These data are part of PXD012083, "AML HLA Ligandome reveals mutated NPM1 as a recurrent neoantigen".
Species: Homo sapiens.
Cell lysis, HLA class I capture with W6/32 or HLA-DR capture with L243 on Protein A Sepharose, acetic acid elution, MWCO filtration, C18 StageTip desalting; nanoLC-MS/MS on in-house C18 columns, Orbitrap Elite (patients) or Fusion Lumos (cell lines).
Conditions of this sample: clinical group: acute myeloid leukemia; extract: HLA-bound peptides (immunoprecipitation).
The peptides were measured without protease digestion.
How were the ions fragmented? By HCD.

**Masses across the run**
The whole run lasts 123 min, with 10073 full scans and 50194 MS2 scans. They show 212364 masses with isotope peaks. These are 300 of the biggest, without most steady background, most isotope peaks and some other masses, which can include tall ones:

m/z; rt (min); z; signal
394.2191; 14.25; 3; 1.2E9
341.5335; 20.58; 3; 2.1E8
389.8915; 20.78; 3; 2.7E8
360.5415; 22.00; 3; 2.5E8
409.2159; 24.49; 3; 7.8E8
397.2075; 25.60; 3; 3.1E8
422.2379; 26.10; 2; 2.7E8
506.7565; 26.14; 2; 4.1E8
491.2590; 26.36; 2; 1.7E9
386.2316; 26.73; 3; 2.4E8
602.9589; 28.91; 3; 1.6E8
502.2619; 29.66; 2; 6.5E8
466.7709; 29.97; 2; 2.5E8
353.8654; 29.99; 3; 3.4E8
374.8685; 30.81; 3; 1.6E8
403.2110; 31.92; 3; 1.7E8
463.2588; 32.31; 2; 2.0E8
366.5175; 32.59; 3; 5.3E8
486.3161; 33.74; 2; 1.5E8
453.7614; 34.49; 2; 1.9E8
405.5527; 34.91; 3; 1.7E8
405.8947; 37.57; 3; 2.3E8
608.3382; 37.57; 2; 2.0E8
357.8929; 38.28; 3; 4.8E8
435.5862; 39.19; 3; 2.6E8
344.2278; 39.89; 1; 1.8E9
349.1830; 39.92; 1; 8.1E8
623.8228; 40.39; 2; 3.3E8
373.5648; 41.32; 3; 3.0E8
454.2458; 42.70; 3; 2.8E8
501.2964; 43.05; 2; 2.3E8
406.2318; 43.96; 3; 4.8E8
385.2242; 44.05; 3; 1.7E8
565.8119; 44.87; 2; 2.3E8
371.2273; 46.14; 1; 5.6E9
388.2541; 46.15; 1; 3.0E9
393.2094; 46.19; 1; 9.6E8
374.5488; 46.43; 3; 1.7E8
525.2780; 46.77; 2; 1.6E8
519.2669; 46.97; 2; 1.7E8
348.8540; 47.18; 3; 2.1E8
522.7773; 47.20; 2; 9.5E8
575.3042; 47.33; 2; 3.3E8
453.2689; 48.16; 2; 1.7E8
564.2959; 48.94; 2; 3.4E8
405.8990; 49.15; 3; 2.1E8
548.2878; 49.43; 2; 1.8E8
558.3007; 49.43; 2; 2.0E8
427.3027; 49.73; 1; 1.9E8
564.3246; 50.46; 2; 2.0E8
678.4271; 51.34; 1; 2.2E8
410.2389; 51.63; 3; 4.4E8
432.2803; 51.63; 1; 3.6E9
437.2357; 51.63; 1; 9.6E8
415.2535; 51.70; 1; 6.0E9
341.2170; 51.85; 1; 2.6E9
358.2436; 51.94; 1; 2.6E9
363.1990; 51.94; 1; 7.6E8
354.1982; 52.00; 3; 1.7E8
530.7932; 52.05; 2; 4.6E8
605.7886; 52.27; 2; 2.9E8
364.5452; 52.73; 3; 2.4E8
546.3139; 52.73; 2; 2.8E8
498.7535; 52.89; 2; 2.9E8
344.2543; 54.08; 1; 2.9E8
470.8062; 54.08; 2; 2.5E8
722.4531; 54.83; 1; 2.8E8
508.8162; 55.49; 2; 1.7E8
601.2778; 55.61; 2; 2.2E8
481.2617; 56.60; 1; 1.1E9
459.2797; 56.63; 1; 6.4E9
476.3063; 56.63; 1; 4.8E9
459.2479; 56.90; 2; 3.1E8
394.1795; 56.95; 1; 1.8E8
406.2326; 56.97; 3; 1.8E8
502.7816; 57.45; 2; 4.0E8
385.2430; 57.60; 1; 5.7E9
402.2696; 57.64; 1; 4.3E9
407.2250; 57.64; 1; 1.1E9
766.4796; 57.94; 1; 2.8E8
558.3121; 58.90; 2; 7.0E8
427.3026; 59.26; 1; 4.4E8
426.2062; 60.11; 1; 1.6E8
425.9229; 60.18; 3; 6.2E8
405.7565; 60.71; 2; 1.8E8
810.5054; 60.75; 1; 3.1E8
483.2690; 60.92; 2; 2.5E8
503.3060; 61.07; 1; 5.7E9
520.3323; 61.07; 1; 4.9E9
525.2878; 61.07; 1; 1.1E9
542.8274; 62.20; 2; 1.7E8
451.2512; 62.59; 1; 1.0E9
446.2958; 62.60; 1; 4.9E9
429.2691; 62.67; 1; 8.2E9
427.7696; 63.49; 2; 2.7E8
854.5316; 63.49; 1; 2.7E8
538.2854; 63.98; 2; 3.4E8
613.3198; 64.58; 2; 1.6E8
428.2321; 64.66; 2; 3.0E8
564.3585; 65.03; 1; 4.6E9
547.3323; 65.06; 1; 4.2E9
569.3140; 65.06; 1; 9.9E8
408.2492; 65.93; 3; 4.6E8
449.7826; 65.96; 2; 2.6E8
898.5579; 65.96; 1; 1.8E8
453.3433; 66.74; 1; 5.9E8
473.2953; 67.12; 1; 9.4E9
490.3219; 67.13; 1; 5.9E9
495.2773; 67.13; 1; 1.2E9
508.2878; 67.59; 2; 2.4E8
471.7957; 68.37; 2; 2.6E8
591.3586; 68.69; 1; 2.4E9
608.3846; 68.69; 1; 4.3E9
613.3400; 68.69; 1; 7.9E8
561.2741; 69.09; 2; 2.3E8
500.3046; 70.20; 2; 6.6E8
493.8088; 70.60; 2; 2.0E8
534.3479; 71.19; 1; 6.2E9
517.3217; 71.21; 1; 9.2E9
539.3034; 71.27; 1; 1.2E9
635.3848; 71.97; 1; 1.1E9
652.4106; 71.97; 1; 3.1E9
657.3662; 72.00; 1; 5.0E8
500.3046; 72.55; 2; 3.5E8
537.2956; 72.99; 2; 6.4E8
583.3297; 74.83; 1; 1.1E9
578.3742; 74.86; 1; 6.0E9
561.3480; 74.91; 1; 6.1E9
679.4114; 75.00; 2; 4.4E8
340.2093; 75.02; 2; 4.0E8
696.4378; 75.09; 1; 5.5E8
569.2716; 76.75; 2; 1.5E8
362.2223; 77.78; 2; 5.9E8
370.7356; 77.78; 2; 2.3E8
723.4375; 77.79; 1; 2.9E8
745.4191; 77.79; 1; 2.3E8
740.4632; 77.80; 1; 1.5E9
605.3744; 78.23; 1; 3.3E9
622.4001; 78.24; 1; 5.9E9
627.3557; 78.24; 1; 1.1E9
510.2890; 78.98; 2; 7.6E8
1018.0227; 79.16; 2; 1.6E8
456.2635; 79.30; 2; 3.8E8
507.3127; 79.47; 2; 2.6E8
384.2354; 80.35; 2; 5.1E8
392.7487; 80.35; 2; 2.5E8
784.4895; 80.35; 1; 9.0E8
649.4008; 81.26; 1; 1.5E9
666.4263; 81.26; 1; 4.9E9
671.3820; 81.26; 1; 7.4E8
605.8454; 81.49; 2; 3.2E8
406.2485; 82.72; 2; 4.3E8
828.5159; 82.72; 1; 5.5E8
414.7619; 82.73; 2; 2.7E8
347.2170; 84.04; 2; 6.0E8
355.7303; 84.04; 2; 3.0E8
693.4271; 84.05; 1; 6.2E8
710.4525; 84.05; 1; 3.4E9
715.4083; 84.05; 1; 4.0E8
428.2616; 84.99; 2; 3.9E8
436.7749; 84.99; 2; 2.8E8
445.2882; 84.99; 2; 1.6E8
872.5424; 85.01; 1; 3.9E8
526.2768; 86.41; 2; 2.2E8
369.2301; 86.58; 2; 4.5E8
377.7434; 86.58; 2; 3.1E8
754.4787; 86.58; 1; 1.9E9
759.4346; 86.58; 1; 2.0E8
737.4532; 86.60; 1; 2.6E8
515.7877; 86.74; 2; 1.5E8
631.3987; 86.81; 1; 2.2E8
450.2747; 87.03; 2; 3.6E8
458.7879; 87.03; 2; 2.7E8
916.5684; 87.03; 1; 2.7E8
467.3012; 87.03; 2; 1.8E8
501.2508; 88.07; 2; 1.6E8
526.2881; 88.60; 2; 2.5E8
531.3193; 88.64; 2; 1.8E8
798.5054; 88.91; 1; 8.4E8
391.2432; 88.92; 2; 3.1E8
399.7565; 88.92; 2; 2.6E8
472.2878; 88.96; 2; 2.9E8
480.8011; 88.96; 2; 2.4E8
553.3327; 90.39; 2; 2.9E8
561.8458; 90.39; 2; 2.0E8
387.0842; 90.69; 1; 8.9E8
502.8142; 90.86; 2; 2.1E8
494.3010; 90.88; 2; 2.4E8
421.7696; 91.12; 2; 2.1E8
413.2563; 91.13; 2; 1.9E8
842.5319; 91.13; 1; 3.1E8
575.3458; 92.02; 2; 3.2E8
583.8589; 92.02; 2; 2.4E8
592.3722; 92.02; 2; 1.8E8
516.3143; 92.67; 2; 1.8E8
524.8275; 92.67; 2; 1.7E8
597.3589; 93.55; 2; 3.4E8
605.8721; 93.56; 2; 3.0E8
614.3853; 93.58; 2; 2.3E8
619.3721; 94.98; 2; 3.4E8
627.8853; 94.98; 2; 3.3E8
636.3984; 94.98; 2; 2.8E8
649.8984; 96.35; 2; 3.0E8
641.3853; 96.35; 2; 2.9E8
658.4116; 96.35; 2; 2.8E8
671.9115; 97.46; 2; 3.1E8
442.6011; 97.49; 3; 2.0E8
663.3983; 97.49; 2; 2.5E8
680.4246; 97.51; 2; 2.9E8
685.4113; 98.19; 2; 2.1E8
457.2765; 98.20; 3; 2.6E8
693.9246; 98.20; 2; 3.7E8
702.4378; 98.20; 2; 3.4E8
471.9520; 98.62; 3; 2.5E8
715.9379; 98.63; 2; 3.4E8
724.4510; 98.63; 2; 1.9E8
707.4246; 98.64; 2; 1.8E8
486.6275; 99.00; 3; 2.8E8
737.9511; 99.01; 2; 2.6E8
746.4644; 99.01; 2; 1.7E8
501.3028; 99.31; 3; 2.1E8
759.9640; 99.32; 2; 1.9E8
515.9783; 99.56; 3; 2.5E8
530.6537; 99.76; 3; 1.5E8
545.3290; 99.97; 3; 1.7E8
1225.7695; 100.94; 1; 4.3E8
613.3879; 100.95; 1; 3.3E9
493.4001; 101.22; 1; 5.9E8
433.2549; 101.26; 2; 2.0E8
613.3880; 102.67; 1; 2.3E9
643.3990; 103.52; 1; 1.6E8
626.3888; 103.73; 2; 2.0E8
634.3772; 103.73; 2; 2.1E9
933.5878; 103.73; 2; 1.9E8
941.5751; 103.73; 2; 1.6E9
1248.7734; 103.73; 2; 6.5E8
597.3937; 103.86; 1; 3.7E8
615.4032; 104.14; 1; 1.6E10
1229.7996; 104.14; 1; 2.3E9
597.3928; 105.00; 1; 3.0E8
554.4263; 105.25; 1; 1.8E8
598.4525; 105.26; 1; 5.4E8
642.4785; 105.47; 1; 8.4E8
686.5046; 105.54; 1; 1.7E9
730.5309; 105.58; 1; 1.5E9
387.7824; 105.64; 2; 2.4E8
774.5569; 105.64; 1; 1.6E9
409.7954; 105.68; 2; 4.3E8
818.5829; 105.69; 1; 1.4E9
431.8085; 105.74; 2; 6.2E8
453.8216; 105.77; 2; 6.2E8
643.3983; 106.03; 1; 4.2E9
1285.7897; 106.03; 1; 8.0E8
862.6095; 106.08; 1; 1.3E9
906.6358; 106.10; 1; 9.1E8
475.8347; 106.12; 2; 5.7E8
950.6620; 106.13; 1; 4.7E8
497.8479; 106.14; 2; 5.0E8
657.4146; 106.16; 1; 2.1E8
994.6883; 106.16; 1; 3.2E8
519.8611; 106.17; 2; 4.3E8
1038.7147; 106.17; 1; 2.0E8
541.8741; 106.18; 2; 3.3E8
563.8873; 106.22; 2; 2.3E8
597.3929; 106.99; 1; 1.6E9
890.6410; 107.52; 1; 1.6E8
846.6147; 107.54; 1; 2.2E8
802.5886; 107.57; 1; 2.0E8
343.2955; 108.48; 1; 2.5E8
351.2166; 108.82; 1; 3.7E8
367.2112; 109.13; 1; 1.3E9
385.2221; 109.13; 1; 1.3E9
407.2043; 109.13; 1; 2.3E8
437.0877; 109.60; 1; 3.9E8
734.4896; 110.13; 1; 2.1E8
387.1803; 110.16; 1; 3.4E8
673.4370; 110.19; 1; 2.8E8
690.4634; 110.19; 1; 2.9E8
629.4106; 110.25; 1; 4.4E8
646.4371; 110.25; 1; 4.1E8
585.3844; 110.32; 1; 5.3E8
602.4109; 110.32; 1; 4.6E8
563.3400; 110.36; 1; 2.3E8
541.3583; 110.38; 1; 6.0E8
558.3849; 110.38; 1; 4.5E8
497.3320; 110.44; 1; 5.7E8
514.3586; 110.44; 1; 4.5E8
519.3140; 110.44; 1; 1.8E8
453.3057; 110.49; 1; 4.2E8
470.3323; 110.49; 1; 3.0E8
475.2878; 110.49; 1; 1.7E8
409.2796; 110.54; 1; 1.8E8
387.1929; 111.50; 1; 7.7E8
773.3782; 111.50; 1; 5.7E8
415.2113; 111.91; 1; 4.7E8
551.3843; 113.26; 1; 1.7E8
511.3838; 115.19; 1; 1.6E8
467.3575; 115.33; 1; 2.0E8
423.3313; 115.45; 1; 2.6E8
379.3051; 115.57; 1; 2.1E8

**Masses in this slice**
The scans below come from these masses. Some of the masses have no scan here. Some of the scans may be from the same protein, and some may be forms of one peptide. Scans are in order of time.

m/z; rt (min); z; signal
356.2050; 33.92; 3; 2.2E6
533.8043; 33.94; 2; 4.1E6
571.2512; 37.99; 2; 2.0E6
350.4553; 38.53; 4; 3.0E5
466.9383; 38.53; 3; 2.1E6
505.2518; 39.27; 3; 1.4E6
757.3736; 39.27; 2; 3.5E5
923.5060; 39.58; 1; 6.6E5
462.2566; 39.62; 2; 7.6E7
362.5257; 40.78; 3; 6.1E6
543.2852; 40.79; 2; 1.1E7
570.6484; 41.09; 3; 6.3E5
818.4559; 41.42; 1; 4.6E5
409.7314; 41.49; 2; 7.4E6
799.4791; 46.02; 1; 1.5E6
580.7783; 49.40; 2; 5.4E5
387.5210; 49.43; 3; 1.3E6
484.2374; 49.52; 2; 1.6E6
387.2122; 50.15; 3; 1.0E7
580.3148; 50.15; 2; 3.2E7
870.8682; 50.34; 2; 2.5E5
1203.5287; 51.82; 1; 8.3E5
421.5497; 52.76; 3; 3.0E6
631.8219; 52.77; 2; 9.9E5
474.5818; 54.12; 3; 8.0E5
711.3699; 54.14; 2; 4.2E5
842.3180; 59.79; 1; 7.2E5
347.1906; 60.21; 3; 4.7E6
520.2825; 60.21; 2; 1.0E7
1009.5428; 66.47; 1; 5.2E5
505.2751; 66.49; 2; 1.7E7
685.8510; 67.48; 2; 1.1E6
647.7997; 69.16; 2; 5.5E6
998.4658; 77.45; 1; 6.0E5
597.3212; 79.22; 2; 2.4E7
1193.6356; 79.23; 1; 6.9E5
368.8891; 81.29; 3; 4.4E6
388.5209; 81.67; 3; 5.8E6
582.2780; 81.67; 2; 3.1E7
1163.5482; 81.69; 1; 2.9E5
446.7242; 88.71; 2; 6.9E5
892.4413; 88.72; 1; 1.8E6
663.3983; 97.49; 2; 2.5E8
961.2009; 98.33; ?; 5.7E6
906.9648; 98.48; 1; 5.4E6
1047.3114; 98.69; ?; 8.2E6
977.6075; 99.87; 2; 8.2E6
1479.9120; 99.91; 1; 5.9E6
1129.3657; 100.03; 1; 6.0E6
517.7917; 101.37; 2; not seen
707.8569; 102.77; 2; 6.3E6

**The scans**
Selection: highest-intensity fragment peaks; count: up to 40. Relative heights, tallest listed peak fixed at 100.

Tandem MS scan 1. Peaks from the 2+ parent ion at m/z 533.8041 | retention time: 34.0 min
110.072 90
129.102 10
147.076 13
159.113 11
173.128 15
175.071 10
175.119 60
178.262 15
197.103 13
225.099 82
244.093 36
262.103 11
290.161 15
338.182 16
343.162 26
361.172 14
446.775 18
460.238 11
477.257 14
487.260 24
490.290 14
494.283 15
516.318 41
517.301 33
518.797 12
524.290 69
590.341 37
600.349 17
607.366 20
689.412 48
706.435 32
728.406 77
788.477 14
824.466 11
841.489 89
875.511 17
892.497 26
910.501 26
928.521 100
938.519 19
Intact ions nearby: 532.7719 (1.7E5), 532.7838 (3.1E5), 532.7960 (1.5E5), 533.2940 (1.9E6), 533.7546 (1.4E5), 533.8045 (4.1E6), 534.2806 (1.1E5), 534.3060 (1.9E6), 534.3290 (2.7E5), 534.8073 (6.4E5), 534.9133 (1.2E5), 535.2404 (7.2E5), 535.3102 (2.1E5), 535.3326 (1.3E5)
Ranking:
#1 SSSVVLRYR	99%
Protein: Protein FAM78A (FAM78A, Q5JUQ0)
Matched peaks: 175.12 y1, 689.41 y5-NH3, 590.34 y4-NH3, 244.09 b3-H2O, 706.44 y5, 343.16 b4-H2O, 607.37 y4, 446.78 y7²⁺, 875.51 y7-NH3, 338.18 y2, 494.28 y3, 477.26 y3-NH3, 788.48 y6-NH3, 361.17 b4, 490.29 y8²⁺, 147.08 a2, 262.10 b3, 460.24 b5, 175.07 b2
Likely co-fragmented peptide: HSIGALGPTGR, 2+, precursor 533.29. Ions: 225.10 b2, 487.26 y5, 600.35 y6, 728.41 y8, 841.49 y9, 928.52 y10

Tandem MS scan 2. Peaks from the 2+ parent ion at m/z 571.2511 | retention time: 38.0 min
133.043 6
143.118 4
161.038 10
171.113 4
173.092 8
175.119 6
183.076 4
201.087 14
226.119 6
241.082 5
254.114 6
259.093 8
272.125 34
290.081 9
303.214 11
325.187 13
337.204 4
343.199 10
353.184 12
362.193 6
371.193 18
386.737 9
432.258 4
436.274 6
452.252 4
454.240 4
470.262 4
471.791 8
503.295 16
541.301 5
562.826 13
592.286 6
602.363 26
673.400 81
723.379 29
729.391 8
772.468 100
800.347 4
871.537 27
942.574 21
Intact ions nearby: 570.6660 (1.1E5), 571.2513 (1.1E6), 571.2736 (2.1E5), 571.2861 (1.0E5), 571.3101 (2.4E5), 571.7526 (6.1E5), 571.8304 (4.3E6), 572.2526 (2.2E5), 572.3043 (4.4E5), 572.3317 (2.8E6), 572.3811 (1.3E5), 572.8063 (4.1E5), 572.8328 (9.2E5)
Ranking:
#1 GCEEPATHNAL	90%
Protein: Clathrin heavy chain 1 (CLTC, Q00610) (or a close relative)
Matched peaks: 723.38 y7, 353.18 y7-H2O²⁺, 161.04 b2, 290.08 b3, 133.04 a2, 362.19 y7²⁺, 454.24 y4
Likely co-fragmented peptide: EAAVVAVAEKR, 2+, precursor 571.83. Ions: 175.12 y1, 201.09 b2, 272.13 b3, 303.21 y2, 371.19 b4, 432.26 y3, 470.26 b5, 503.30 y4, 541.30 b6, 602.36 y5, 673.40 y6, 772.47 y7, 871.54 y8, 942.57 y9

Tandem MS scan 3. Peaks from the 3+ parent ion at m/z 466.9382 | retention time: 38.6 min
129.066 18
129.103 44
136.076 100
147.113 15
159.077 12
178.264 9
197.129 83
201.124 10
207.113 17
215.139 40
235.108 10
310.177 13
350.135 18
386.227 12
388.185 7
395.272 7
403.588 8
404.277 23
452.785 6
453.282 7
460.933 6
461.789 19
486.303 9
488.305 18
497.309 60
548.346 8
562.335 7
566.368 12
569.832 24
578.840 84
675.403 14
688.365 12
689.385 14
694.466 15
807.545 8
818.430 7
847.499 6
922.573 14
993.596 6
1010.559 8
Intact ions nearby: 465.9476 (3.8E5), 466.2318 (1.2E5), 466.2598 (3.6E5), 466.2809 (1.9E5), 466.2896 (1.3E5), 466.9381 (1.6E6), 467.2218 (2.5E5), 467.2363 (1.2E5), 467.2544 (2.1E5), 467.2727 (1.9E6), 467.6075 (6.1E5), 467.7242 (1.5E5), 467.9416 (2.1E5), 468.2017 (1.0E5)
Ranking:
#1 EIYADLKKKYK	99%
Protein: Protein strawberry notch homolog 1 (SBNO1, A3KN83)
Matched peaks: 136.08 imm Y, 578.84 y9²⁺, 497.31 y8²⁺, 129.10 y1-H2O, 215.14 a2, 569.83 y9-H2O²⁺, 404.28 y6²⁺, 461.79 y7²⁺, 488.31 y8-H2O²⁺, 350.14 YAD internal, 207.11 YA-CO internal, 694.47 y5, 147.11 y1, 922.57 y7, 310.18 y2, 566.37 y4, 386.23 y9³⁺, 235.11 YA internal, 807.55 y6, 453.28 y7-NH3²⁺, 388.19 b3-H2O, 460.93 prec-H2O³⁺, 452.79 y7-H2O²⁺

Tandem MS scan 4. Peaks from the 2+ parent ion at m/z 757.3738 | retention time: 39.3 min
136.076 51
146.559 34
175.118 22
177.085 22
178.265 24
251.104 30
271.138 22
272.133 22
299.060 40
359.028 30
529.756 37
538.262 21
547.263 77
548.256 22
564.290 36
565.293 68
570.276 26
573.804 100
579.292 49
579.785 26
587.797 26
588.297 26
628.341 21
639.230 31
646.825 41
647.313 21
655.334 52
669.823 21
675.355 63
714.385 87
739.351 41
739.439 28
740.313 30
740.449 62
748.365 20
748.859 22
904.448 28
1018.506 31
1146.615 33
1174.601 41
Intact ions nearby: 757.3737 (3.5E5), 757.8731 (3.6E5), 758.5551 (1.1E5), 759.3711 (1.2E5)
Ranking:
#1 RDFGAKTQNGVYSA	99%
Protein: Probable ATP-dependent RNA helicase DDX5 (DDX5, P17844)
Matched peaks: 547.26 b5, 675.36 b6, 136.08 imm Y, 579.29 b11-NH3²⁺, 1174.60 b11, 529.76 b10-NH3²⁺, 1018.51 b9, 904.45 b8, 588.30 b11²⁺+i, 587.80 b11²⁺, 177.09 y2, 272.13 b2, 748.86 prec-NH3²⁺, 271.14 NGV internal, 538.26 b10²⁺, 748.37 prec-H2O²⁺

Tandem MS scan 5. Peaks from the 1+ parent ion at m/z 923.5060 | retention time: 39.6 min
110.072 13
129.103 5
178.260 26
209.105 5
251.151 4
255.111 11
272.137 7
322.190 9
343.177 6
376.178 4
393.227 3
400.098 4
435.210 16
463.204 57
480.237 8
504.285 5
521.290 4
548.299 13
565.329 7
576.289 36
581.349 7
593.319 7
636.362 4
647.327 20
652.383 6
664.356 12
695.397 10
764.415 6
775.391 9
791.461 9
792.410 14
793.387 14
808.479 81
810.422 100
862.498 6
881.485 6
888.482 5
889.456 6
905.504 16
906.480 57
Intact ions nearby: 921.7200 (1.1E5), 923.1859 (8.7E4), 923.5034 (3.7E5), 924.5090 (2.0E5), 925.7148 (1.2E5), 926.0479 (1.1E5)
Ranking:
#1 DRAHIAQL	99%
Protein: Clathrin heavy chain 1 (CLTC, Q00610) (or a close relative)
Matched peaks: 808.48 y7, 906.48 prec-NH3, 463.20 b4-NH3, 576.29 b5-NH3, 647.33 b6-NH3, 905.50 prec-H2O, 792.41 b7, 110.07 imm H, 664.36 b6, 791.46 y7-NH3, 322.19 AHI internal, 775.39 b7-NH3, 480.24 b4, 581.35 y5, 565.33 a5, 593.32 b5, 272.14 b2, 343.18 b3, 652.38 y6, 209.11 AH internal, 251.15 HI internal, 636.36 a6, 393.23 AHIA internal

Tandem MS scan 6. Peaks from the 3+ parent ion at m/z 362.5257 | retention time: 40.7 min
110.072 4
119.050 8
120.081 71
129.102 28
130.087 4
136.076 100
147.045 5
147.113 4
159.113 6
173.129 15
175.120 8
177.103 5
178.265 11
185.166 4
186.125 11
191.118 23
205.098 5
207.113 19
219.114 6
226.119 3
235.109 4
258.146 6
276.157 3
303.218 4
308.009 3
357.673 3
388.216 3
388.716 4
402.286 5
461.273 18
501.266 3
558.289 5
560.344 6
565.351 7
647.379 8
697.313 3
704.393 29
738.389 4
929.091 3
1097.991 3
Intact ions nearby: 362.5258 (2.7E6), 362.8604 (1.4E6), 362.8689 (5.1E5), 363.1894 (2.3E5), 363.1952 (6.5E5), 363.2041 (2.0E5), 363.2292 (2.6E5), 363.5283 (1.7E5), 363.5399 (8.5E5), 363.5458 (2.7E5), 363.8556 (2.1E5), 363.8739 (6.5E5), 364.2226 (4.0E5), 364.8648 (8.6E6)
Ranking:
#1 YAFGSVGKEK	99%
Protein: Peptidyl-prolyl cis-trans isomerase FKBP4 (FKBP4, Q02790)
Matched peaks: 136.08 imm Y, 120.08 imm F, 704.39 y7, 129.10 y1-H2O, 191.12 AF-CO internal, 207.11 a2, 461.27 y4, 186.13 GK internal, 647.38 y6, 560.34 y5, 258.15 y2-H2O, 219.11 AF internal, 205.10 FG internal, 177.10 FG-CO internal, 235.11 b2, 130.09 y1-NH3, 147.11 y1, 276.16 y2

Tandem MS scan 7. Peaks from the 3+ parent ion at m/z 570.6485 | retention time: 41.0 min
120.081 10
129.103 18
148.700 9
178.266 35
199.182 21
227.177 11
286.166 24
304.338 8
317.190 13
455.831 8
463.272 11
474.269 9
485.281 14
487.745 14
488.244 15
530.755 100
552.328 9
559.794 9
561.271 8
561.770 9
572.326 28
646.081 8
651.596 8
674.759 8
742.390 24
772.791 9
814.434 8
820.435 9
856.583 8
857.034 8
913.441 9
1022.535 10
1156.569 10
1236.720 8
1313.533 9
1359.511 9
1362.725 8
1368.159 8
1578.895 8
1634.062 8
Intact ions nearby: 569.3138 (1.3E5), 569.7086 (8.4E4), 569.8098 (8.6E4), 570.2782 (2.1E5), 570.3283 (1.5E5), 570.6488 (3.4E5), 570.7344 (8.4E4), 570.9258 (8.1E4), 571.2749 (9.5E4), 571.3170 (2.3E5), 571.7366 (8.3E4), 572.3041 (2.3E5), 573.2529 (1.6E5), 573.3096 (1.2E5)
Ranking:
#1 IIAKQGGGGGGGSVPGIER	90%
Protein: Heterogeneous nuclear ribonucleoprotein M (HNRNPM, P52272)
Matched peaks: 286.17 y5²⁺, 742.39 y17²⁺, 199.18 a2, 227.18 b2, 1022.54 b13-H2O, 1156.57 y14, 474.27 y4, 814.43 y8

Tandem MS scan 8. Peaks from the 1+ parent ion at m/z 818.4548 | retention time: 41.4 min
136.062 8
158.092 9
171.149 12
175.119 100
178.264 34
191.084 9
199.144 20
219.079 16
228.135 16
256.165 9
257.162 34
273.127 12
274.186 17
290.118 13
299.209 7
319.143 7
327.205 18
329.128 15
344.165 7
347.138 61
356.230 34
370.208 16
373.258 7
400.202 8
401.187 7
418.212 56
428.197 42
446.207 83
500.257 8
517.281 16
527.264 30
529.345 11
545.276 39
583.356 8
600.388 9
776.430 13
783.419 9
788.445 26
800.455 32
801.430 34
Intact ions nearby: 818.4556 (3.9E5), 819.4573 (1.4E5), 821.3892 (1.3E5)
Ranking:
#1 SMAGVVVR	99%
Protein: Heterogeneous nuclear ribonucleoprotein M (HNRNPM, P52272)
Matched peaks: 175.12 y1, 446.21 b5, 347.14 b4, 418.21 a5, 428.20 b5-H2O, 545.28 b6, 801.43 prec-NH3, 800.46 prec-H2O, 527.26 b6-H2O, 199.14 VV internal, 327.21 AGVV internal, 274.19 y2, 219.08 b2, 228.14 AGV internal, 517.28 a6, 329.13 b4-H2O, 290.12 b3, 171.15 VV-CO internal, 529.35 y5, 256.17 GVV internal, 600.39 y6, 191.08 a2, 583.36 y6-NH3, 319.14 a4, 373.26 y3

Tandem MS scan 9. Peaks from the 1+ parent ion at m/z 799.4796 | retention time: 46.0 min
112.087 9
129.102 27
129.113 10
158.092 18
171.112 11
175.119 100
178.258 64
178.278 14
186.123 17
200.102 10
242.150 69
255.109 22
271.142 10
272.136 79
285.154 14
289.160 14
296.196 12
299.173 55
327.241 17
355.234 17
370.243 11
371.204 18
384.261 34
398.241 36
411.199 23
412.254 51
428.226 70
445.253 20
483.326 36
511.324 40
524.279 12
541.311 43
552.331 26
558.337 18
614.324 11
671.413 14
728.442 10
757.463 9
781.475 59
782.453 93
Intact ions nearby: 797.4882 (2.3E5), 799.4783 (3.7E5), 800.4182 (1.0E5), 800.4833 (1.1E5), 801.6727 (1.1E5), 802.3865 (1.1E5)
Ranking:
#1 AGIIGVNR	98%
Protein: Clathrin heavy chain 1 (CLTC, Q00610)
Matched peaks: 175.12 y1, 782.45 prec-NH3, 428.23 y4-NH3, 242.15 b3, 781.48 prec-H2O, 412.25 b5, 541.31 y5-NH3, 511.32 b6, 483.33 a6, 384.26 a5, 445.25 y4, 558.34 y5, 327.24 a4, 355.23 b4, 289.16 y2, 171.11 GI internal, 271.14 GVN internal, 728.44 y7, 129.11 imm R, 112.09 imm R-NH3

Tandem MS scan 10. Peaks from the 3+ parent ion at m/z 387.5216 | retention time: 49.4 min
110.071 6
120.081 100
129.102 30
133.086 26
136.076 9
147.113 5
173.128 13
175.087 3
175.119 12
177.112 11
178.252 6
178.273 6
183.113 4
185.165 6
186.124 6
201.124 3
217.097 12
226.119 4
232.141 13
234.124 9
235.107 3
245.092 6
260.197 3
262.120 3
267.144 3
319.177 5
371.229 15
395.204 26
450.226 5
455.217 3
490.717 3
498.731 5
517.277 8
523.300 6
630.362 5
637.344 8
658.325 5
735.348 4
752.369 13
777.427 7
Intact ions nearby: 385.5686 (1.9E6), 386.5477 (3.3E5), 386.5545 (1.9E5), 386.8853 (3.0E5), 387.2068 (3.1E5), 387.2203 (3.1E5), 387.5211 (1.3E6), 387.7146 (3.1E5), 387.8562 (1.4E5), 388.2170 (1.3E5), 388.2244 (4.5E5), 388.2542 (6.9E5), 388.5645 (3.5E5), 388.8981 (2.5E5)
Ranking:
#1 FNFDNKYGR	99%
Protein: Protein strawberry notch homolog 1 (SBNO1, A3KN83)
Matched peaks: 120.08 imm F, 395.20 y3, 232.14 y2, 752.37 y6, 175.12 y1, 234.12 a2, 136.08 imm Y, 637.34 y5, 245.09 b2-NH3, 523.30 y4, 450.23 y7²⁺, 498.73 y8-NH3²⁺, 319.18 y5²⁺, 735.35 y6-NH3, 262.12 b2

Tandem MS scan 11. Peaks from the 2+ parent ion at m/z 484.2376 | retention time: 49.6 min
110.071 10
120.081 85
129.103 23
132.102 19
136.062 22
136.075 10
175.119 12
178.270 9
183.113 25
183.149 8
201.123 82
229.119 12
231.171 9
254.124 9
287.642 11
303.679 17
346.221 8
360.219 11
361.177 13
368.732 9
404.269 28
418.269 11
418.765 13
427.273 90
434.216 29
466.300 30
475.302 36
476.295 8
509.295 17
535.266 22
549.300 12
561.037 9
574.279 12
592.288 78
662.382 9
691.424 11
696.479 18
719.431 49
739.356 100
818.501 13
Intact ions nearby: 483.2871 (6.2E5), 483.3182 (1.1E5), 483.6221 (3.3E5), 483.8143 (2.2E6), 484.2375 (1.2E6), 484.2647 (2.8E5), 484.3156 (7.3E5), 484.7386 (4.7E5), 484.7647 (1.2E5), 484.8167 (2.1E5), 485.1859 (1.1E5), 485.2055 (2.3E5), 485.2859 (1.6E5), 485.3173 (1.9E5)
Ranking:
#1 EVFGTGAMR	99%
Protein: GTPase IMAP family member 5 (GIMAP5, Q96F15)
Matched peaks: 739.36 y7, 120.08 imm F, 201.12 a2, 592.29 y6, 434.22 y4, 535.27 y5, 361.18 y7-H2O²⁺, 229.12 b2, 574.28 y6-H2O, 175.12 y1, 287.64 y6-H2O²⁺

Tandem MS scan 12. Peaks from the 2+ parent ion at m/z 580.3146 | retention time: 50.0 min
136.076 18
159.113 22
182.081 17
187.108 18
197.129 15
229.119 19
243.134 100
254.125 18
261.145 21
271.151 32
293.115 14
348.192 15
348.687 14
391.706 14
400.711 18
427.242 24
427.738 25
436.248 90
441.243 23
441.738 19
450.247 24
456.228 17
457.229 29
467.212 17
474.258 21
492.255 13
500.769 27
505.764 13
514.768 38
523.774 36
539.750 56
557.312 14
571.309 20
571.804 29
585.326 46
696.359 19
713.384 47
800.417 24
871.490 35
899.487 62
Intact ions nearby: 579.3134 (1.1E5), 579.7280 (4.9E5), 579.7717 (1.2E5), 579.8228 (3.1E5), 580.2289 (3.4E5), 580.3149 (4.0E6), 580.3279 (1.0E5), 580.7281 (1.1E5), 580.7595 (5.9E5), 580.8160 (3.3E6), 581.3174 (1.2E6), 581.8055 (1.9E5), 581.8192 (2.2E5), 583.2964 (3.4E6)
Ranking:
#1 NRWKQSVEL	99%
Protein: Clathrin heavy chain 1 (CLTC, Q00610)
Matched peaks: 243.13 y2-H2O, 899.49 b7, 713.38 b5, 585.33 b4, 514.77 b8²⁺, 871.49 a7, 271.15 b2, 457.23 b3, 571.80 prec-NH3²⁺, 800.42 b6, 450.25 b7²⁺, 441.24 b7-H2O²⁺, 159.11 SV-CO internal, 261.15 y2, 571.31 prec-H2O²⁺, 696.36 b5-NH3, 229.12 VE internal, 400.71 b6²⁺, 187.11 SV internal, 254.13 b2-NH3, 348.19 b5-H2O²⁺, 391.71 b6-H2O²⁺, 348.69 b5-NH3²⁺, 505.76 b8-H2O²⁺

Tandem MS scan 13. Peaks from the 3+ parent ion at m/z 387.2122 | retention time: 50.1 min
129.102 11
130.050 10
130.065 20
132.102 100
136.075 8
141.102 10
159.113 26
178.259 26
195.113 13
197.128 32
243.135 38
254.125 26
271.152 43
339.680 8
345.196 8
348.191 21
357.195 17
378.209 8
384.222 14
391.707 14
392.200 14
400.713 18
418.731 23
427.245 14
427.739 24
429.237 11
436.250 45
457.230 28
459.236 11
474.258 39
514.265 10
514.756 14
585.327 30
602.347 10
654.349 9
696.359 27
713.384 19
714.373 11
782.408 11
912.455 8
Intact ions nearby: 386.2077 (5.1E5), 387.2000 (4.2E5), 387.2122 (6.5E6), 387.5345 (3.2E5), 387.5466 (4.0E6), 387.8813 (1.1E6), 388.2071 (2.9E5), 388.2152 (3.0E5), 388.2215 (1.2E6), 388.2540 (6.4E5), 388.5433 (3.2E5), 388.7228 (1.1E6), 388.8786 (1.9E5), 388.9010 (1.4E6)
The same neutral mass as scan 12, in a different charge state and at about the same time. The peaks in common include scan 12's b2, b3, b4, b5 and b6²⁺.
Ranking:
#1 NRWKQSVEL	99%
Protein: Clathrin heavy chain 1 (CLTC, Q00610)
Matched peaks: 132.10 y1, 271.15 b2, 243.14 y2-H2O, 585.33 b4, 457.23 b3, 696.36 b5-NH3, 254.13 b2-NH3, 348.19 b5-H2O²⁺, 713.38 b5, 400.71 b6²⁺, 357.20 b5²⁺, 391.71 b6-H2O²⁺, 392.20 b6-NH3²⁺, 782.41 b6-H2O, 429.24 a3

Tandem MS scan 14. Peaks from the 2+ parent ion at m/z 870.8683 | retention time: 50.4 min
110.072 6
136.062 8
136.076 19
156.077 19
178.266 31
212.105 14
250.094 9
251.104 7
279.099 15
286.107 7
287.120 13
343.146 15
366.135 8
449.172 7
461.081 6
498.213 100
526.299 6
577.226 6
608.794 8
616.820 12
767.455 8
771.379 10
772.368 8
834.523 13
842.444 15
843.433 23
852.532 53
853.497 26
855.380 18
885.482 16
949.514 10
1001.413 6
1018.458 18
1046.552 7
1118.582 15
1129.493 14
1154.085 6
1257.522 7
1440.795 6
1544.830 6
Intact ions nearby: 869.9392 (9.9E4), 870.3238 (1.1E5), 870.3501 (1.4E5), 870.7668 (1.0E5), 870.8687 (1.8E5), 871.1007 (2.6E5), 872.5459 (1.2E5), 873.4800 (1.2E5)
Ranking:
#1 YDSTQQYGSNVPNMH	99%
Protein: Probable ATP-dependent RNA helicase DDX5 (DDX5, P17844)
Matched peaks: 498.21 y4, 136.08 imm Y, 156.08 y1, 1018.46 y9, 855.38 y8, 343.15 PNM internal, 279.10 b2, 1129.49 y10-NH3, 212.11 PN internal, 287.12 y2, 366.14 b3, 449.17 b4-H2O, 1257.52 y11-NH3, 251.10 a2, 1001.41 y9-NH3, 110.07 imm H, 577.23 b5-H2O

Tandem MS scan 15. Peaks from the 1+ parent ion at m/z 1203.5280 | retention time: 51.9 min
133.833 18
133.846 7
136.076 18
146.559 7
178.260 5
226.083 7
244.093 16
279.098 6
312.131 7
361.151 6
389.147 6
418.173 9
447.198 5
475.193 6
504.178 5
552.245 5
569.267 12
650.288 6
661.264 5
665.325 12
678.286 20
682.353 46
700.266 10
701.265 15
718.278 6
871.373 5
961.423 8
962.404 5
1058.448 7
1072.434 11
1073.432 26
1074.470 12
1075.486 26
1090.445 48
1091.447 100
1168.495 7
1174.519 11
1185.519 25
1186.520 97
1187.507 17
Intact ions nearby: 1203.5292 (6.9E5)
Ranking:
#1 ENYDRGYSSL	99%
Protein: Probable ATP-dependent RNA helicase DDX5 (DDX5, P17844)
Matched peaks: 682.35 y6, 1185.52 prec-H2O, 678.29 b5, 136.08 imm Y, 244.09 b2, 665.33 y6-NH3, 1072.43 b9, 650.29 a5, 718.28 b6-NH3, 279.10 YD internal, 661.26 b5-NH3

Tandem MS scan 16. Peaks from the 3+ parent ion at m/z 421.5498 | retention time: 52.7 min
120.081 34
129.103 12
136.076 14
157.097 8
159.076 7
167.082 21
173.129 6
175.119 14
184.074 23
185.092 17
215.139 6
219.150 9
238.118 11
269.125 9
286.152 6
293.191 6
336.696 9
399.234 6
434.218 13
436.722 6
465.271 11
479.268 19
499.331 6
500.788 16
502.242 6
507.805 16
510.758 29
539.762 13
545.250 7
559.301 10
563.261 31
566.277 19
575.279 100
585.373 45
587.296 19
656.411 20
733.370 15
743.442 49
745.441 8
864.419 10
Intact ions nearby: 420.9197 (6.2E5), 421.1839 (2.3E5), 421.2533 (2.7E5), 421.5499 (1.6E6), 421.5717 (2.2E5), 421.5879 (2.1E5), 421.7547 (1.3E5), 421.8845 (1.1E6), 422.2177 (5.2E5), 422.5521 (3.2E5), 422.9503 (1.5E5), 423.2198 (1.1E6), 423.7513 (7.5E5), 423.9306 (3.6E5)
Ranking:
#1 LERMGLERMGA	99%
Protein: Heterogeneous nuclear ribonucleoprotein M (HNRNPM, P52272)
Matched peaks: 575.28 y10²⁺, 563.26 y5, 510.76 y9²⁺, 587.30 b5, 566.28 y10-H2O²⁺, 733.37 y7, 434.22 y4, 559.30 a5, 545.25 y5-H2O, 502.24 y9-NH3²⁺, 399.23 b3, 215.14 a2

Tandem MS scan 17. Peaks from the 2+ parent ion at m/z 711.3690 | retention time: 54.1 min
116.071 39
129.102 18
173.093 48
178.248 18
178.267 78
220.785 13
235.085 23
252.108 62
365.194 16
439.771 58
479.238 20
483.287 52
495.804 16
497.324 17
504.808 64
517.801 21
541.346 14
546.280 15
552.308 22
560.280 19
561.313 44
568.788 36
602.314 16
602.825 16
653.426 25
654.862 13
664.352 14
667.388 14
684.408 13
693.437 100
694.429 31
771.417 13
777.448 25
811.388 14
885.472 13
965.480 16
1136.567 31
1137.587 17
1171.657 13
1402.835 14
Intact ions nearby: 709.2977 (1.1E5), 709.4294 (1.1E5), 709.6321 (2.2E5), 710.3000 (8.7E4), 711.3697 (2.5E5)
Ranking:
#1 NHLNKGIGMGNIGP	99%
Protein: Heterogeneous nuclear ribonucleoprotein M (HNRNPM, P52272)
Matched peaks: 252.11 b2, 173.09 y2, 116.07 y1, 568.79 b11²⁺, 1136.57 b11, 777.45 b7, 235.09 b2-NH3, 479.24 b4, 560.28 b11-NH3²⁺, 365.19 b3, 664.35 b6

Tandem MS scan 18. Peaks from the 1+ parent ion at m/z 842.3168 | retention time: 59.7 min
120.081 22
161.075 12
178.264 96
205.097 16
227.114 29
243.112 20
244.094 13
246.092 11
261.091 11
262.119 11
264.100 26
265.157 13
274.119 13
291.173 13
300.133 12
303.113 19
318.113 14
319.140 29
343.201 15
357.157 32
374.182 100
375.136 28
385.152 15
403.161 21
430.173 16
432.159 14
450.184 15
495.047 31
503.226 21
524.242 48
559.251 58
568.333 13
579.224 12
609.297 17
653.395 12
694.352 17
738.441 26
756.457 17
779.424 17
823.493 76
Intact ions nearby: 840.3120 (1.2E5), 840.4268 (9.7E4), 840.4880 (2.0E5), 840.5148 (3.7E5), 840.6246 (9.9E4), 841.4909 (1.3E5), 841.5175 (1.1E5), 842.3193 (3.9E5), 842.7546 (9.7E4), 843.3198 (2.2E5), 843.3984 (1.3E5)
Ranking:
#1 FGGGMENM	90%
Protein: Heterogeneous nuclear ribonucleoprotein M (HNRNPM, P52272)
Matched peaks: 319.14 b4, 375.14 y3-H2O, 264.10 y2, 120.08 imm F, 205.10 b2, 450.18 b5, 579.22 b6, 262.12 b3, 246.09 y2-H2O

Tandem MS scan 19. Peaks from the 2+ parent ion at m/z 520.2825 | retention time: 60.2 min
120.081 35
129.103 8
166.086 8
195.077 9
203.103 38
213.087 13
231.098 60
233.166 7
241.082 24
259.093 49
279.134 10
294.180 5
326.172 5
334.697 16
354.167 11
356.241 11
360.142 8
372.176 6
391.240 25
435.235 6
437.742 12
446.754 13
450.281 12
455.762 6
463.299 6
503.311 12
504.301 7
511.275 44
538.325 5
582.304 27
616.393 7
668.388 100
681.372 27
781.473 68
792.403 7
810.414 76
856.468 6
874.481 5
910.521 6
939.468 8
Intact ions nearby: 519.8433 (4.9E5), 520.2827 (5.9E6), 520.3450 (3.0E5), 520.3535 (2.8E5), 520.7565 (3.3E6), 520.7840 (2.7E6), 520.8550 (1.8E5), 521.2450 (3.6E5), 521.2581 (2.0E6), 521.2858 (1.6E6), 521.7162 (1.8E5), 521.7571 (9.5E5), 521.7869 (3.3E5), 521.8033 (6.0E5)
Ranking:
#1 EELFARKF	99%
Protein: Clathrin heavy chain 1 (CLTC, Q00610)
Matched peaks: 668.39 y5, 781.47 y6, 231.10 a2, 259.09 b2, 511.28 prec-H2O²⁺, 120.08 imm F, 391.24 y6²⁺, 241.08 b2-H2O, 334.70 y5²⁺, 446.75 y7-H2O²⁺, 437.74 b7²⁺, 450.28 y3, 503.31 y4-H2O, 354.17 b3-H2O, 356.24 ARK internal, 166.09 y1, 910.52 y7, 372.18 b3, 455.76 y7²⁺, 856.47 b7-H2O, 874.48 b7, 294.18 y2

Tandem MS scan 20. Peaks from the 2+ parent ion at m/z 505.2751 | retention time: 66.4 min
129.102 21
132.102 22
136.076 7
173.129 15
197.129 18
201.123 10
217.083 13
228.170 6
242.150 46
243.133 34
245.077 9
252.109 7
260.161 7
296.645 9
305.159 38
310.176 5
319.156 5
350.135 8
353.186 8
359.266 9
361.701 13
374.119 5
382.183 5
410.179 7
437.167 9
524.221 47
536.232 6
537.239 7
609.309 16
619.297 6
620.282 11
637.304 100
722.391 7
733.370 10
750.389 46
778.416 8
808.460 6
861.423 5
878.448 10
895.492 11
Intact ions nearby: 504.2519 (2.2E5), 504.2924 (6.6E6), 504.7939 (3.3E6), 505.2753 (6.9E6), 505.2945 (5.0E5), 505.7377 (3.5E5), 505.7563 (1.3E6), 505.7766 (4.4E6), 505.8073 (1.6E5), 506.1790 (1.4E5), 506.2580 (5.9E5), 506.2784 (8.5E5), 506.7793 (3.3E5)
Ranking:
#1 SANHNILQI	90%
Protein: Probable ATP-dependent RNA helicase DDX5 (DDX5, P17844) (or a close relative)
Matched peaks: 637.30 b6, 524.22 b5, 750.39 b7, 242.15 y2-H2O, 243.13 y2-NH3, 132.10 y1, 609.31 a6, 620.28 b6-NH3, 878.45 b8, 410.18 b4, 260.16 y2, 252.11 NH internal, 722.39 a7, 619.30 b6-H2O, 319.16 b6²⁺, 382.18 a4, 861.42 b8-NH3

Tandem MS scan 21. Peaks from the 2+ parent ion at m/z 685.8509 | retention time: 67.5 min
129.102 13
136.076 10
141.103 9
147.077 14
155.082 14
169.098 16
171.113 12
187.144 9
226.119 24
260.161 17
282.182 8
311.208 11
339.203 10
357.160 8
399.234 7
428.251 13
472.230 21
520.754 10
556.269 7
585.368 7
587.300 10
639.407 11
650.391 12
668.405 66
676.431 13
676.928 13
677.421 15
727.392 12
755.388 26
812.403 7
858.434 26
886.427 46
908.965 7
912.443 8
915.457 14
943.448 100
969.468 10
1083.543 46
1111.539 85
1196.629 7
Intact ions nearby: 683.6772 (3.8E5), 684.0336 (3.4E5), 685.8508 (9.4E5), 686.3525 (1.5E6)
Ranking:
#1 LERMGPAMGPALGA	99%
Protein: Heterogeneous nuclear ribonucleoprotein M (HNRNPM, P52272)
Matched peaks: 943.45 b9, 1111.54 b11, 886.43 b8, 1083.54 a11, 755.39 b7, 858.43 a8, 226.12 GPA internal, 472.23 b9²⁺, 260.16 y3, 169.10 PA internal, 915.46 a9, 147.08 y2, 155.08 GP internal, 428.25 y5, 171.11 LG internal, 727.39 a7, 339.20 GPAL internal, 587.30 b5, 520.75 b10²⁺, 141.10 PA-CO internal, 282.18 PAL internal, 357.16 MGPA internal, 556.27 b11²⁺, 399.23 b3

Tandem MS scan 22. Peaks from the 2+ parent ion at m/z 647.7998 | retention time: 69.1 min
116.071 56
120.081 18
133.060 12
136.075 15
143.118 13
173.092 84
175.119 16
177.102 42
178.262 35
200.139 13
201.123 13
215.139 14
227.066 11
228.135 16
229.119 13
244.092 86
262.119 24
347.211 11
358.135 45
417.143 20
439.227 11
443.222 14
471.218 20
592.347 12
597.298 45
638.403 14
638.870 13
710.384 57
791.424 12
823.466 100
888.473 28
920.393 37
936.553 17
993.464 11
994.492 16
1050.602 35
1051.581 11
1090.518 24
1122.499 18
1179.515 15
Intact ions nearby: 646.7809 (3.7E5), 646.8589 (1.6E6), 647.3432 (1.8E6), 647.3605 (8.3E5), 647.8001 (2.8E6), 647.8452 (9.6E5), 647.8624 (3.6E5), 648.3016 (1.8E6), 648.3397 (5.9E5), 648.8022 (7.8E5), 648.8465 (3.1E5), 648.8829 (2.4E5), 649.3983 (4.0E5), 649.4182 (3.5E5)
Ranking:
#1 GFGINKMGGMEGP	99%
Protein: Heterogeneous nuclear ribonucleoprotein M (HNRNPM, P52272)
Matched peaks: 173.09 y2, 116.07 y1, 177.10 a2, 920.39 y9, 1090.52 y11, 262.12 b3, 120.08 imm F, 1122.50 b11, 1179.52 b12, 993.46 b10

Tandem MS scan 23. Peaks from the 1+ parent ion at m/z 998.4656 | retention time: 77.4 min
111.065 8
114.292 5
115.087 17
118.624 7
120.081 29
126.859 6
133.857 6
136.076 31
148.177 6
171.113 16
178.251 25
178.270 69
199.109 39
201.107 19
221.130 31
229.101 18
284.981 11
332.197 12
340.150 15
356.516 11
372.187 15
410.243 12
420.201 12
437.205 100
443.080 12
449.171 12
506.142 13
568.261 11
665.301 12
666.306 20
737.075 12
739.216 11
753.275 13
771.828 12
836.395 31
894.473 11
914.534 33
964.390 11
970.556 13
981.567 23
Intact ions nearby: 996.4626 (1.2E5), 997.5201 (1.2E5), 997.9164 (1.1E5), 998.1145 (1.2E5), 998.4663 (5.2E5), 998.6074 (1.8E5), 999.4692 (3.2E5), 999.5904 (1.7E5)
Ranking:
#1 IGYPMPTGY	95%
Protein: Probable ATP-dependent RNA helicase DDX5 (DDX5, P17844)
Matched peaks: 437.21 y4, 136.08 imm Y, 171.11 b2, 340.15 y3, 665.30 y6

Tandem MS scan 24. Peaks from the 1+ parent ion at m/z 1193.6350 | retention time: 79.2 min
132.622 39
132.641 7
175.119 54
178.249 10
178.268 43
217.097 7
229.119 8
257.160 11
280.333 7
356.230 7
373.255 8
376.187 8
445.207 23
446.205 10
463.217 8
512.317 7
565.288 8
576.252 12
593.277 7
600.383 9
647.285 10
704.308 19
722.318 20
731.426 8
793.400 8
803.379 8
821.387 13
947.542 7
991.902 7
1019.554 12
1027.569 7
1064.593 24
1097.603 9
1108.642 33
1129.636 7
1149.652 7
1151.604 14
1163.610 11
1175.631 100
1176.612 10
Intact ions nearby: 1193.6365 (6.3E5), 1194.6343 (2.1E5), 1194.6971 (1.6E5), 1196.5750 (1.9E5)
Against scan 8, the neutral mass is about 375.18 Da heavier. Shared peaks include scan 8's y1, y3 and y6. Moved by the same mass: scan 8's b4 to 722.32 (b7 here), b5 to 821.39 (b8 here).
Ranking:
#1 EVFSMAGVVVR	99%
Protein: Heterogeneous nuclear ribonucleoprotein M (HNRNPM, P52272)
Matched peaks: 1175.63 prec-H2O, 175.12 y1, 1064.59 y10, 722.32 b7, 704.31 b7-H2O, 821.39 b8, 576.25 b5-H2O, 647.29 b6-H2O, 1176.61 prec-NH3, 600.38 y6, 229.12 b2, 376.19 b3, 731.43 y7, 803.38 b8-H2O, 463.22 b4, 373.26 y3, 512.32 y5-NH3

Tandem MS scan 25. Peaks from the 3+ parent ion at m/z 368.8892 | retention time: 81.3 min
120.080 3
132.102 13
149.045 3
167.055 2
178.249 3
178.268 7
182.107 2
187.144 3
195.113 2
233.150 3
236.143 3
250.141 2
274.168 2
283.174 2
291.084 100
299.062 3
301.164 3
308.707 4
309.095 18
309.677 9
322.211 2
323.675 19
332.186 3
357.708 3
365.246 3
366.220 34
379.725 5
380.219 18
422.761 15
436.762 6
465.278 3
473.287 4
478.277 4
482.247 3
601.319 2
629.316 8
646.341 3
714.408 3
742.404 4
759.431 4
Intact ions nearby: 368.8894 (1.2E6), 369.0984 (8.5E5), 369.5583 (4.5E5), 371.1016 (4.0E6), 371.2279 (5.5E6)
Ranking:
#1 DRRAFIITI	80%
#2 DRRAFIITL	15%
Mass alone cannot separate the I and L versions.
Protein: V-type proton ATPase subunit d 1 (ATP6V0D1, P61421) (or a close relative)
Matched peaks, assuming the first: 323.68 b5²⁺, 380.22 b6²⁺, 132.10 y1, 629.32 b5-NH3, 436.76 b7²⁺, 478.28 b8-H2O²⁺, 759.43 b6, 742.40 b6-NH3, 482.25 b4-NH3, 120.08 imm F, 233.15 y2, 646.34 b5, 250.14 b4²⁺

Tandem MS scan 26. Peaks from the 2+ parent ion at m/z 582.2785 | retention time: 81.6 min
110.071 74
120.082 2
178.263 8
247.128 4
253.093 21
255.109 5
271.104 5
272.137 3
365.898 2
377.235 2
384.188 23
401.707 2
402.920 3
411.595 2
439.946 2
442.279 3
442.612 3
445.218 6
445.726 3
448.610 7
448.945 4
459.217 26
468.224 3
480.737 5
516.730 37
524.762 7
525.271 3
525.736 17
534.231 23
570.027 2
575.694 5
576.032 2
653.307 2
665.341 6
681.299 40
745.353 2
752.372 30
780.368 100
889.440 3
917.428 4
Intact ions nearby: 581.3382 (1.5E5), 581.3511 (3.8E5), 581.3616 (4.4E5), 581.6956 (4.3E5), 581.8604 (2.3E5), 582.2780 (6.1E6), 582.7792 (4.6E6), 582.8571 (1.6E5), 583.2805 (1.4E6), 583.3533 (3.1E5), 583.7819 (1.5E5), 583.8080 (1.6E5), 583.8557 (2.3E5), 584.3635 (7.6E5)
Ranking:
#1 DRFDFVHDL	99%
Protein: Clathrin heavy chain 1 (CLTC, Q00610)
Matched peaks: 780.37 b6, 110.07 imm H, 681.30 b5, 516.73 b8²⁺, 752.37 a6, 459.22 b7²⁺, 534.23 b4, 384.19 y3, 253.09 HD internal, 524.76 y8²⁺, 255.11 b2-NH3, 917.43 b7, 247.13 y2, 272.14 b2, 120.08 imm F, 745.35 y6, 653.31 a5

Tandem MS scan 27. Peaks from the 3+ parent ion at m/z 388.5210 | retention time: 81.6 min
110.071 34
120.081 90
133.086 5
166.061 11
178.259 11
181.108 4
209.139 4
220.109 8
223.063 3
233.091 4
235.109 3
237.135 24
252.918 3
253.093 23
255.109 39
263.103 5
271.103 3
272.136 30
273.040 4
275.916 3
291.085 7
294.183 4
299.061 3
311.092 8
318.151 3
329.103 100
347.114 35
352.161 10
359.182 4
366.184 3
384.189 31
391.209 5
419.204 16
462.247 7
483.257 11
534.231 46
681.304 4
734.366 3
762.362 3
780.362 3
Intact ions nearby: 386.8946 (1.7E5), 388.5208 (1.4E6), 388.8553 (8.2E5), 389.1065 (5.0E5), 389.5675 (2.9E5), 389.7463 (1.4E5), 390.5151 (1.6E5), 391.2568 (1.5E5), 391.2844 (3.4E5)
The same neutral mass as scan 26, in a different charge state and at about the same time. Shared peaks include scan 26's b2, b4, b5, b6 and y3.
Ranking:
#1 DRFDFVHDL	99%
Protein: Clathrin heavy chain 1 (CLTC, Q00610)
Matched peaks: 120.08 imm F, 534.23 b4, 255.11 b2-NH3, 110.07 imm H, 384.19 y3, 272.14 b2, 237.14 VH internal, 253.09 HD internal, 419.20 b3, 483.26 y4, 352.16 VHD internal, 391.21 a3, 263.10 FD internal, 209.14 VH-CO internal, 681.30 b5, 762.36 b6-H2O, 780.36 b6, 235.11 FD-CO internal

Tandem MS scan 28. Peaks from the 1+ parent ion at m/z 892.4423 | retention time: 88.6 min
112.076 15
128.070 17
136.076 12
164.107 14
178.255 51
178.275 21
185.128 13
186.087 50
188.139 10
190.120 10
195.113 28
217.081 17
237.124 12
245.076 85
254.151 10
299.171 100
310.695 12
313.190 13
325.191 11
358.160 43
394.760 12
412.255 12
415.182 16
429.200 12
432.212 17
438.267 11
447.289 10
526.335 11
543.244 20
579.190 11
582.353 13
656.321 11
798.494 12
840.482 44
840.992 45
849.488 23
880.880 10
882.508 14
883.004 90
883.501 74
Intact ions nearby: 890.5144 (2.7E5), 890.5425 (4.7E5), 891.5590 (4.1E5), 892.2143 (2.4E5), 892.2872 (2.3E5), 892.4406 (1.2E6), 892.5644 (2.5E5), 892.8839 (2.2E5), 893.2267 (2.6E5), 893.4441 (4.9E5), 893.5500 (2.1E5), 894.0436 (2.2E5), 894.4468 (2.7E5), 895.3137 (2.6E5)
Ranking:
#1 DEIGQLAF	98%
Protein: Activating signal cointegrator 1 complex subunit 3 (ASCC3, Q8N3C0)
Matched peaks: 299.17 IGQ internal, 245.08 b2, 358.16 b3, 543.24 b5, 217.08 a2, 415.18 b4, 237.12 y2, 412.26 IGQL internal, 656.32 b6

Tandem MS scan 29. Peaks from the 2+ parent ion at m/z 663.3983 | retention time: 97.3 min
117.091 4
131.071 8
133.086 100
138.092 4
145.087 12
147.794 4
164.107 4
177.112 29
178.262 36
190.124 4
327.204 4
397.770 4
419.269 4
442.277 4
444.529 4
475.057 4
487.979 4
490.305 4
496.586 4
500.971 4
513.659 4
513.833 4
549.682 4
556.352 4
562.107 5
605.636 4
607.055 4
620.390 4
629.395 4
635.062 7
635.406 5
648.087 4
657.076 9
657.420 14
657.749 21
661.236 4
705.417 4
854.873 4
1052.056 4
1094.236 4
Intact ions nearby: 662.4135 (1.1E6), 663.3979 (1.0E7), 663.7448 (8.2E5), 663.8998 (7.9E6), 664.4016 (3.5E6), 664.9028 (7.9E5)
Ranking: unidentified

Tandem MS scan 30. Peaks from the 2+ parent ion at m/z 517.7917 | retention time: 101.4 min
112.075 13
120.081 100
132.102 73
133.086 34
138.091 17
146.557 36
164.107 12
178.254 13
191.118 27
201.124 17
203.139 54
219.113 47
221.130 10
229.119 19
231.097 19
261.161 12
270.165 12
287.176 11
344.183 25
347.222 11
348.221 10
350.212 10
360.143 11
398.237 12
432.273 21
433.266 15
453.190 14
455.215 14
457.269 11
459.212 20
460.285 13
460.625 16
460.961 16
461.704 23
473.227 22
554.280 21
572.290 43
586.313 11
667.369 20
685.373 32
Ranking:
#1 VETELIFAL	99%
Protein: Clathrin heavy chain 1 (CLTC, Q00610)
Matched peaks: 120.08 imm F, 132.10 y1, 203.14 y2, 219.11 FA internal, 572.29 b5, 685.37 b6, 191.12 FA-CO internal, 344.18 TEL internal, 473.23 ETEL internal, 554.28 b5-H2O, 459.21 b4, 667.37 b6-H2O, 229.12 b2, 231.10 ET internal, 201.12 a2, 261.16 IF internal, 457.27 TELI internal, 360.14 ETE internal, 350.21 y3

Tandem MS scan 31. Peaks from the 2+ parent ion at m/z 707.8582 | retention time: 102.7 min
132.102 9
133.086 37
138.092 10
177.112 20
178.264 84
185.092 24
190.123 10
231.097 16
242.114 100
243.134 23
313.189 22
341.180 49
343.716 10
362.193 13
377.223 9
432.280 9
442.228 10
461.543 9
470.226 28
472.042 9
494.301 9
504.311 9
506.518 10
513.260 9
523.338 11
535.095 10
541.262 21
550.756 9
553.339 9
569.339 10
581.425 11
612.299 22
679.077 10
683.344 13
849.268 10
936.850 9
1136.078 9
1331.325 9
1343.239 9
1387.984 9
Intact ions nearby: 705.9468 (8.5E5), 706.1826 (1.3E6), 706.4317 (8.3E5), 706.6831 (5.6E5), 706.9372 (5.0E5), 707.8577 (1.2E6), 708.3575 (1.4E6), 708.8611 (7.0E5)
Ranking:
#1 (+42.01)-AAGVEAAAEVAATEI	99%
Protein: Heterogeneous nuclear ribonucleoprotein M (HNRNPM, P52272)
Matched peaks: 242.11 b3, 341.18 b4, 470.23 b5, 185.09 b2, 243.13 y2-H2O, 612.30 b7, 313.19 a4, 541.26 b6, 231.10 TE internal, 362.19 y3, 442.23 a5, 132.10 y1

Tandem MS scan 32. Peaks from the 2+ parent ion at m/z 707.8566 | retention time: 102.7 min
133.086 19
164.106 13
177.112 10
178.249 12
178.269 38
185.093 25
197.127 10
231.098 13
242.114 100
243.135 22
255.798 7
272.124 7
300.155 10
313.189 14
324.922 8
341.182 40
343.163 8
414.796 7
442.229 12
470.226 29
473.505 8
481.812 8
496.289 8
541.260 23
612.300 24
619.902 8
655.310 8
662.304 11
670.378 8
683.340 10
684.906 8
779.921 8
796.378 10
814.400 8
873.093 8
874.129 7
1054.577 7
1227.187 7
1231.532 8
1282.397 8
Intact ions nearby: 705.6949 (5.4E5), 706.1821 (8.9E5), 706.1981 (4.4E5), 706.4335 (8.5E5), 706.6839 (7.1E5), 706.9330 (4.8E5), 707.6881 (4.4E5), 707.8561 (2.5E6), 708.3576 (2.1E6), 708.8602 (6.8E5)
Same precursor as scan 31 and at about the same time. The peaks in common include that scan's b2, b3, b4, b5, b6 and b7.
Ranking:
#1 (+42.01)-AAGVEAAAEVAATEI	99%
Protein: Heterogeneous nuclear ribonucleoprotein M (HNRNPM, P52272)
Matched peaks: 242.11 b3, 341.18 b4, 470.23 b5, 185.09 b2, 612.30 b7, 541.26 b6, 243.14 y2-H2O, 313.19 a4, 231.10 TE internal, 442.23 a5, 300.16 VEA internal, 683.34 b8, 343.16 EAAA internal, 272.12 EAA internal

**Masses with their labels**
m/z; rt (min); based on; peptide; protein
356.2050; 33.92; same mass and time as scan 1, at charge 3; SSSVVLRYR; FAM78A
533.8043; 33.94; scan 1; SSSVVLRYR; FAM78A
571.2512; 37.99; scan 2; GCEEPATHNAL; CLTC (or a close relative)
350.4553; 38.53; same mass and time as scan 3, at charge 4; EIYADLKKKYK; SBNO1
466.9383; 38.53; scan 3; EIYADLKKKYK; SBNO1
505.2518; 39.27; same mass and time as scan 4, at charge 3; RDFGAKTQNGVYSA; DDX5
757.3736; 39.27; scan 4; RDFGAKTQNGVYSA; DDX5
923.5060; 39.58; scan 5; DRAHIAQL; CLTC (or a close relative)
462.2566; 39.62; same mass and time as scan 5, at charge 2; DRAHIAQL; CLTC (or a close relative)
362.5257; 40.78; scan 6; YAFGSVGKEK; FKBP4
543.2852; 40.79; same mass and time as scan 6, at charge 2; YAFGSVGKEK; FKBP4
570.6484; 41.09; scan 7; IIAKQGGGGGGGSVPGIER; HNRNPM
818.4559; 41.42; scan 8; SMAGVVVR; HNRNPM
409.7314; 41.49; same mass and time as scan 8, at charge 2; SMAGVVVR; HNRNPM
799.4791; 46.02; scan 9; AGIIGVNR; CLTC
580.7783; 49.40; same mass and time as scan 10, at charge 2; FNFDNKYGR; SBNO1
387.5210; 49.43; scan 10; FNFDNKYGR; SBNO1
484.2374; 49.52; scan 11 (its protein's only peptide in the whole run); EVFGTGAMR; GIMAP5 (rests on one peptide)
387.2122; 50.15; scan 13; NRWKQSVEL; CLTC
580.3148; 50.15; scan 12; NRWKQSVEL; CLTC
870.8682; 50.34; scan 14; YDSTQQYGSNVPNMH; DDX5
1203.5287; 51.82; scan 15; ENYDRGYSSL; DDX5
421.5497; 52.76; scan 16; LERMGLERMGA; HNRNPM
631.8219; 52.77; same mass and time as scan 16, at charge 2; LERMGLERMGA; HNRNPM
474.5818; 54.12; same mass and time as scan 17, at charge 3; NHLNKGIGMGNIGP; HNRNPM
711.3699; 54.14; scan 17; NHLNKGIGMGNIGP; HNRNPM
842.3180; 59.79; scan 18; FGGGMENM; HNRNPM
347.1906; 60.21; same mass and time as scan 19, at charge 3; EELFARKF; CLTC
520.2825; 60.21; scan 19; EELFARKF; CLTC
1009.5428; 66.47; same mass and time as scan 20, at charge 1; SANHNILQI; DDX5 (or a close relative)
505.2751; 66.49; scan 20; SANHNILQI; DDX5 (or a close relative)
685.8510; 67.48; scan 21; LERMGPAMGPALGA; HNRNPM
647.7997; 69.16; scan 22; GFGINKMGGMEGP; HNRNPM
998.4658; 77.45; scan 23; IGYPMPTGY; DDX5
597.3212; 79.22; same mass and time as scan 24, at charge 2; EVFSMAGVVVR; HNRNPM
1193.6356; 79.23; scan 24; EVFSMAGVVVR; HNRNPM
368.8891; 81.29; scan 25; DRRAFIITI (I or L uncertain); ATP6V0D1 (or a close relative)
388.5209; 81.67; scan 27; DRFDFVHDL; CLTC
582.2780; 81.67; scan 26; DRFDFVHDL; CLTC
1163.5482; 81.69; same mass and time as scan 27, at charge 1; DRFDFVHDL; CLTC
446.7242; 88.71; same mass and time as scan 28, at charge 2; DEIGQLAF; ASCC3
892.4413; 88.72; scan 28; DEIGQLAF; ASCC3
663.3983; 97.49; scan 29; likely a PEG-type polymer or detergent, one of a series 44.026 Da apart in neutral mass; -
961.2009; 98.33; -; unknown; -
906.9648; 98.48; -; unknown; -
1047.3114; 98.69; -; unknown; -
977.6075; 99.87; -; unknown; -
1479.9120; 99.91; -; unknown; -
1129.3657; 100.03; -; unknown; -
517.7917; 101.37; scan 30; VETELIFAL; CLTC
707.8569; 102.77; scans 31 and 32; (+42.01)-AAGVEAAAEVAATEI; HNRNPM

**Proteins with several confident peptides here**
- Scans 2, 5, 9, 12, 13, 19, 26, 27 and 30: 7 peptides of Clathrin heavy chain 1 (CLTC, Q00610). These scans cover residues 313-320, 361-368, 609-616, 779-787, 869-879, 1169-1177 and 1519-1527 of its 1675 residues. 2 of the peptides could also come from a close relative.
- Scans 3 and 10: 2 peptides of Protein strawberry notch homolog 1 (SBNO1, A3KN83). These scans cover residues 1035-1043 and 1245-1255 of its 1393 residues.
- Scans 4, 14, 15, 20 and 23: 5 peptides of Probable ATP-dependent RNA helicase DDX5 (DDX5, P17844). These scans cover residues 308-316, 512-521, 524-537, 571-585 and 604-612 of its 614 residues. 1 of the peptides could also come from a close relative.
- Scans 7, 8, 16, 17, 18, 21, 22, 24, 31 and 32: 9 peptides of Heterogeneous nuclear ribonucleoprotein M (HNRNPM, P52272). These scans cover residues 2-16, 222-232, 318-331, 340-360, 385-403, 563-573 and 589-602 of its 730 residues.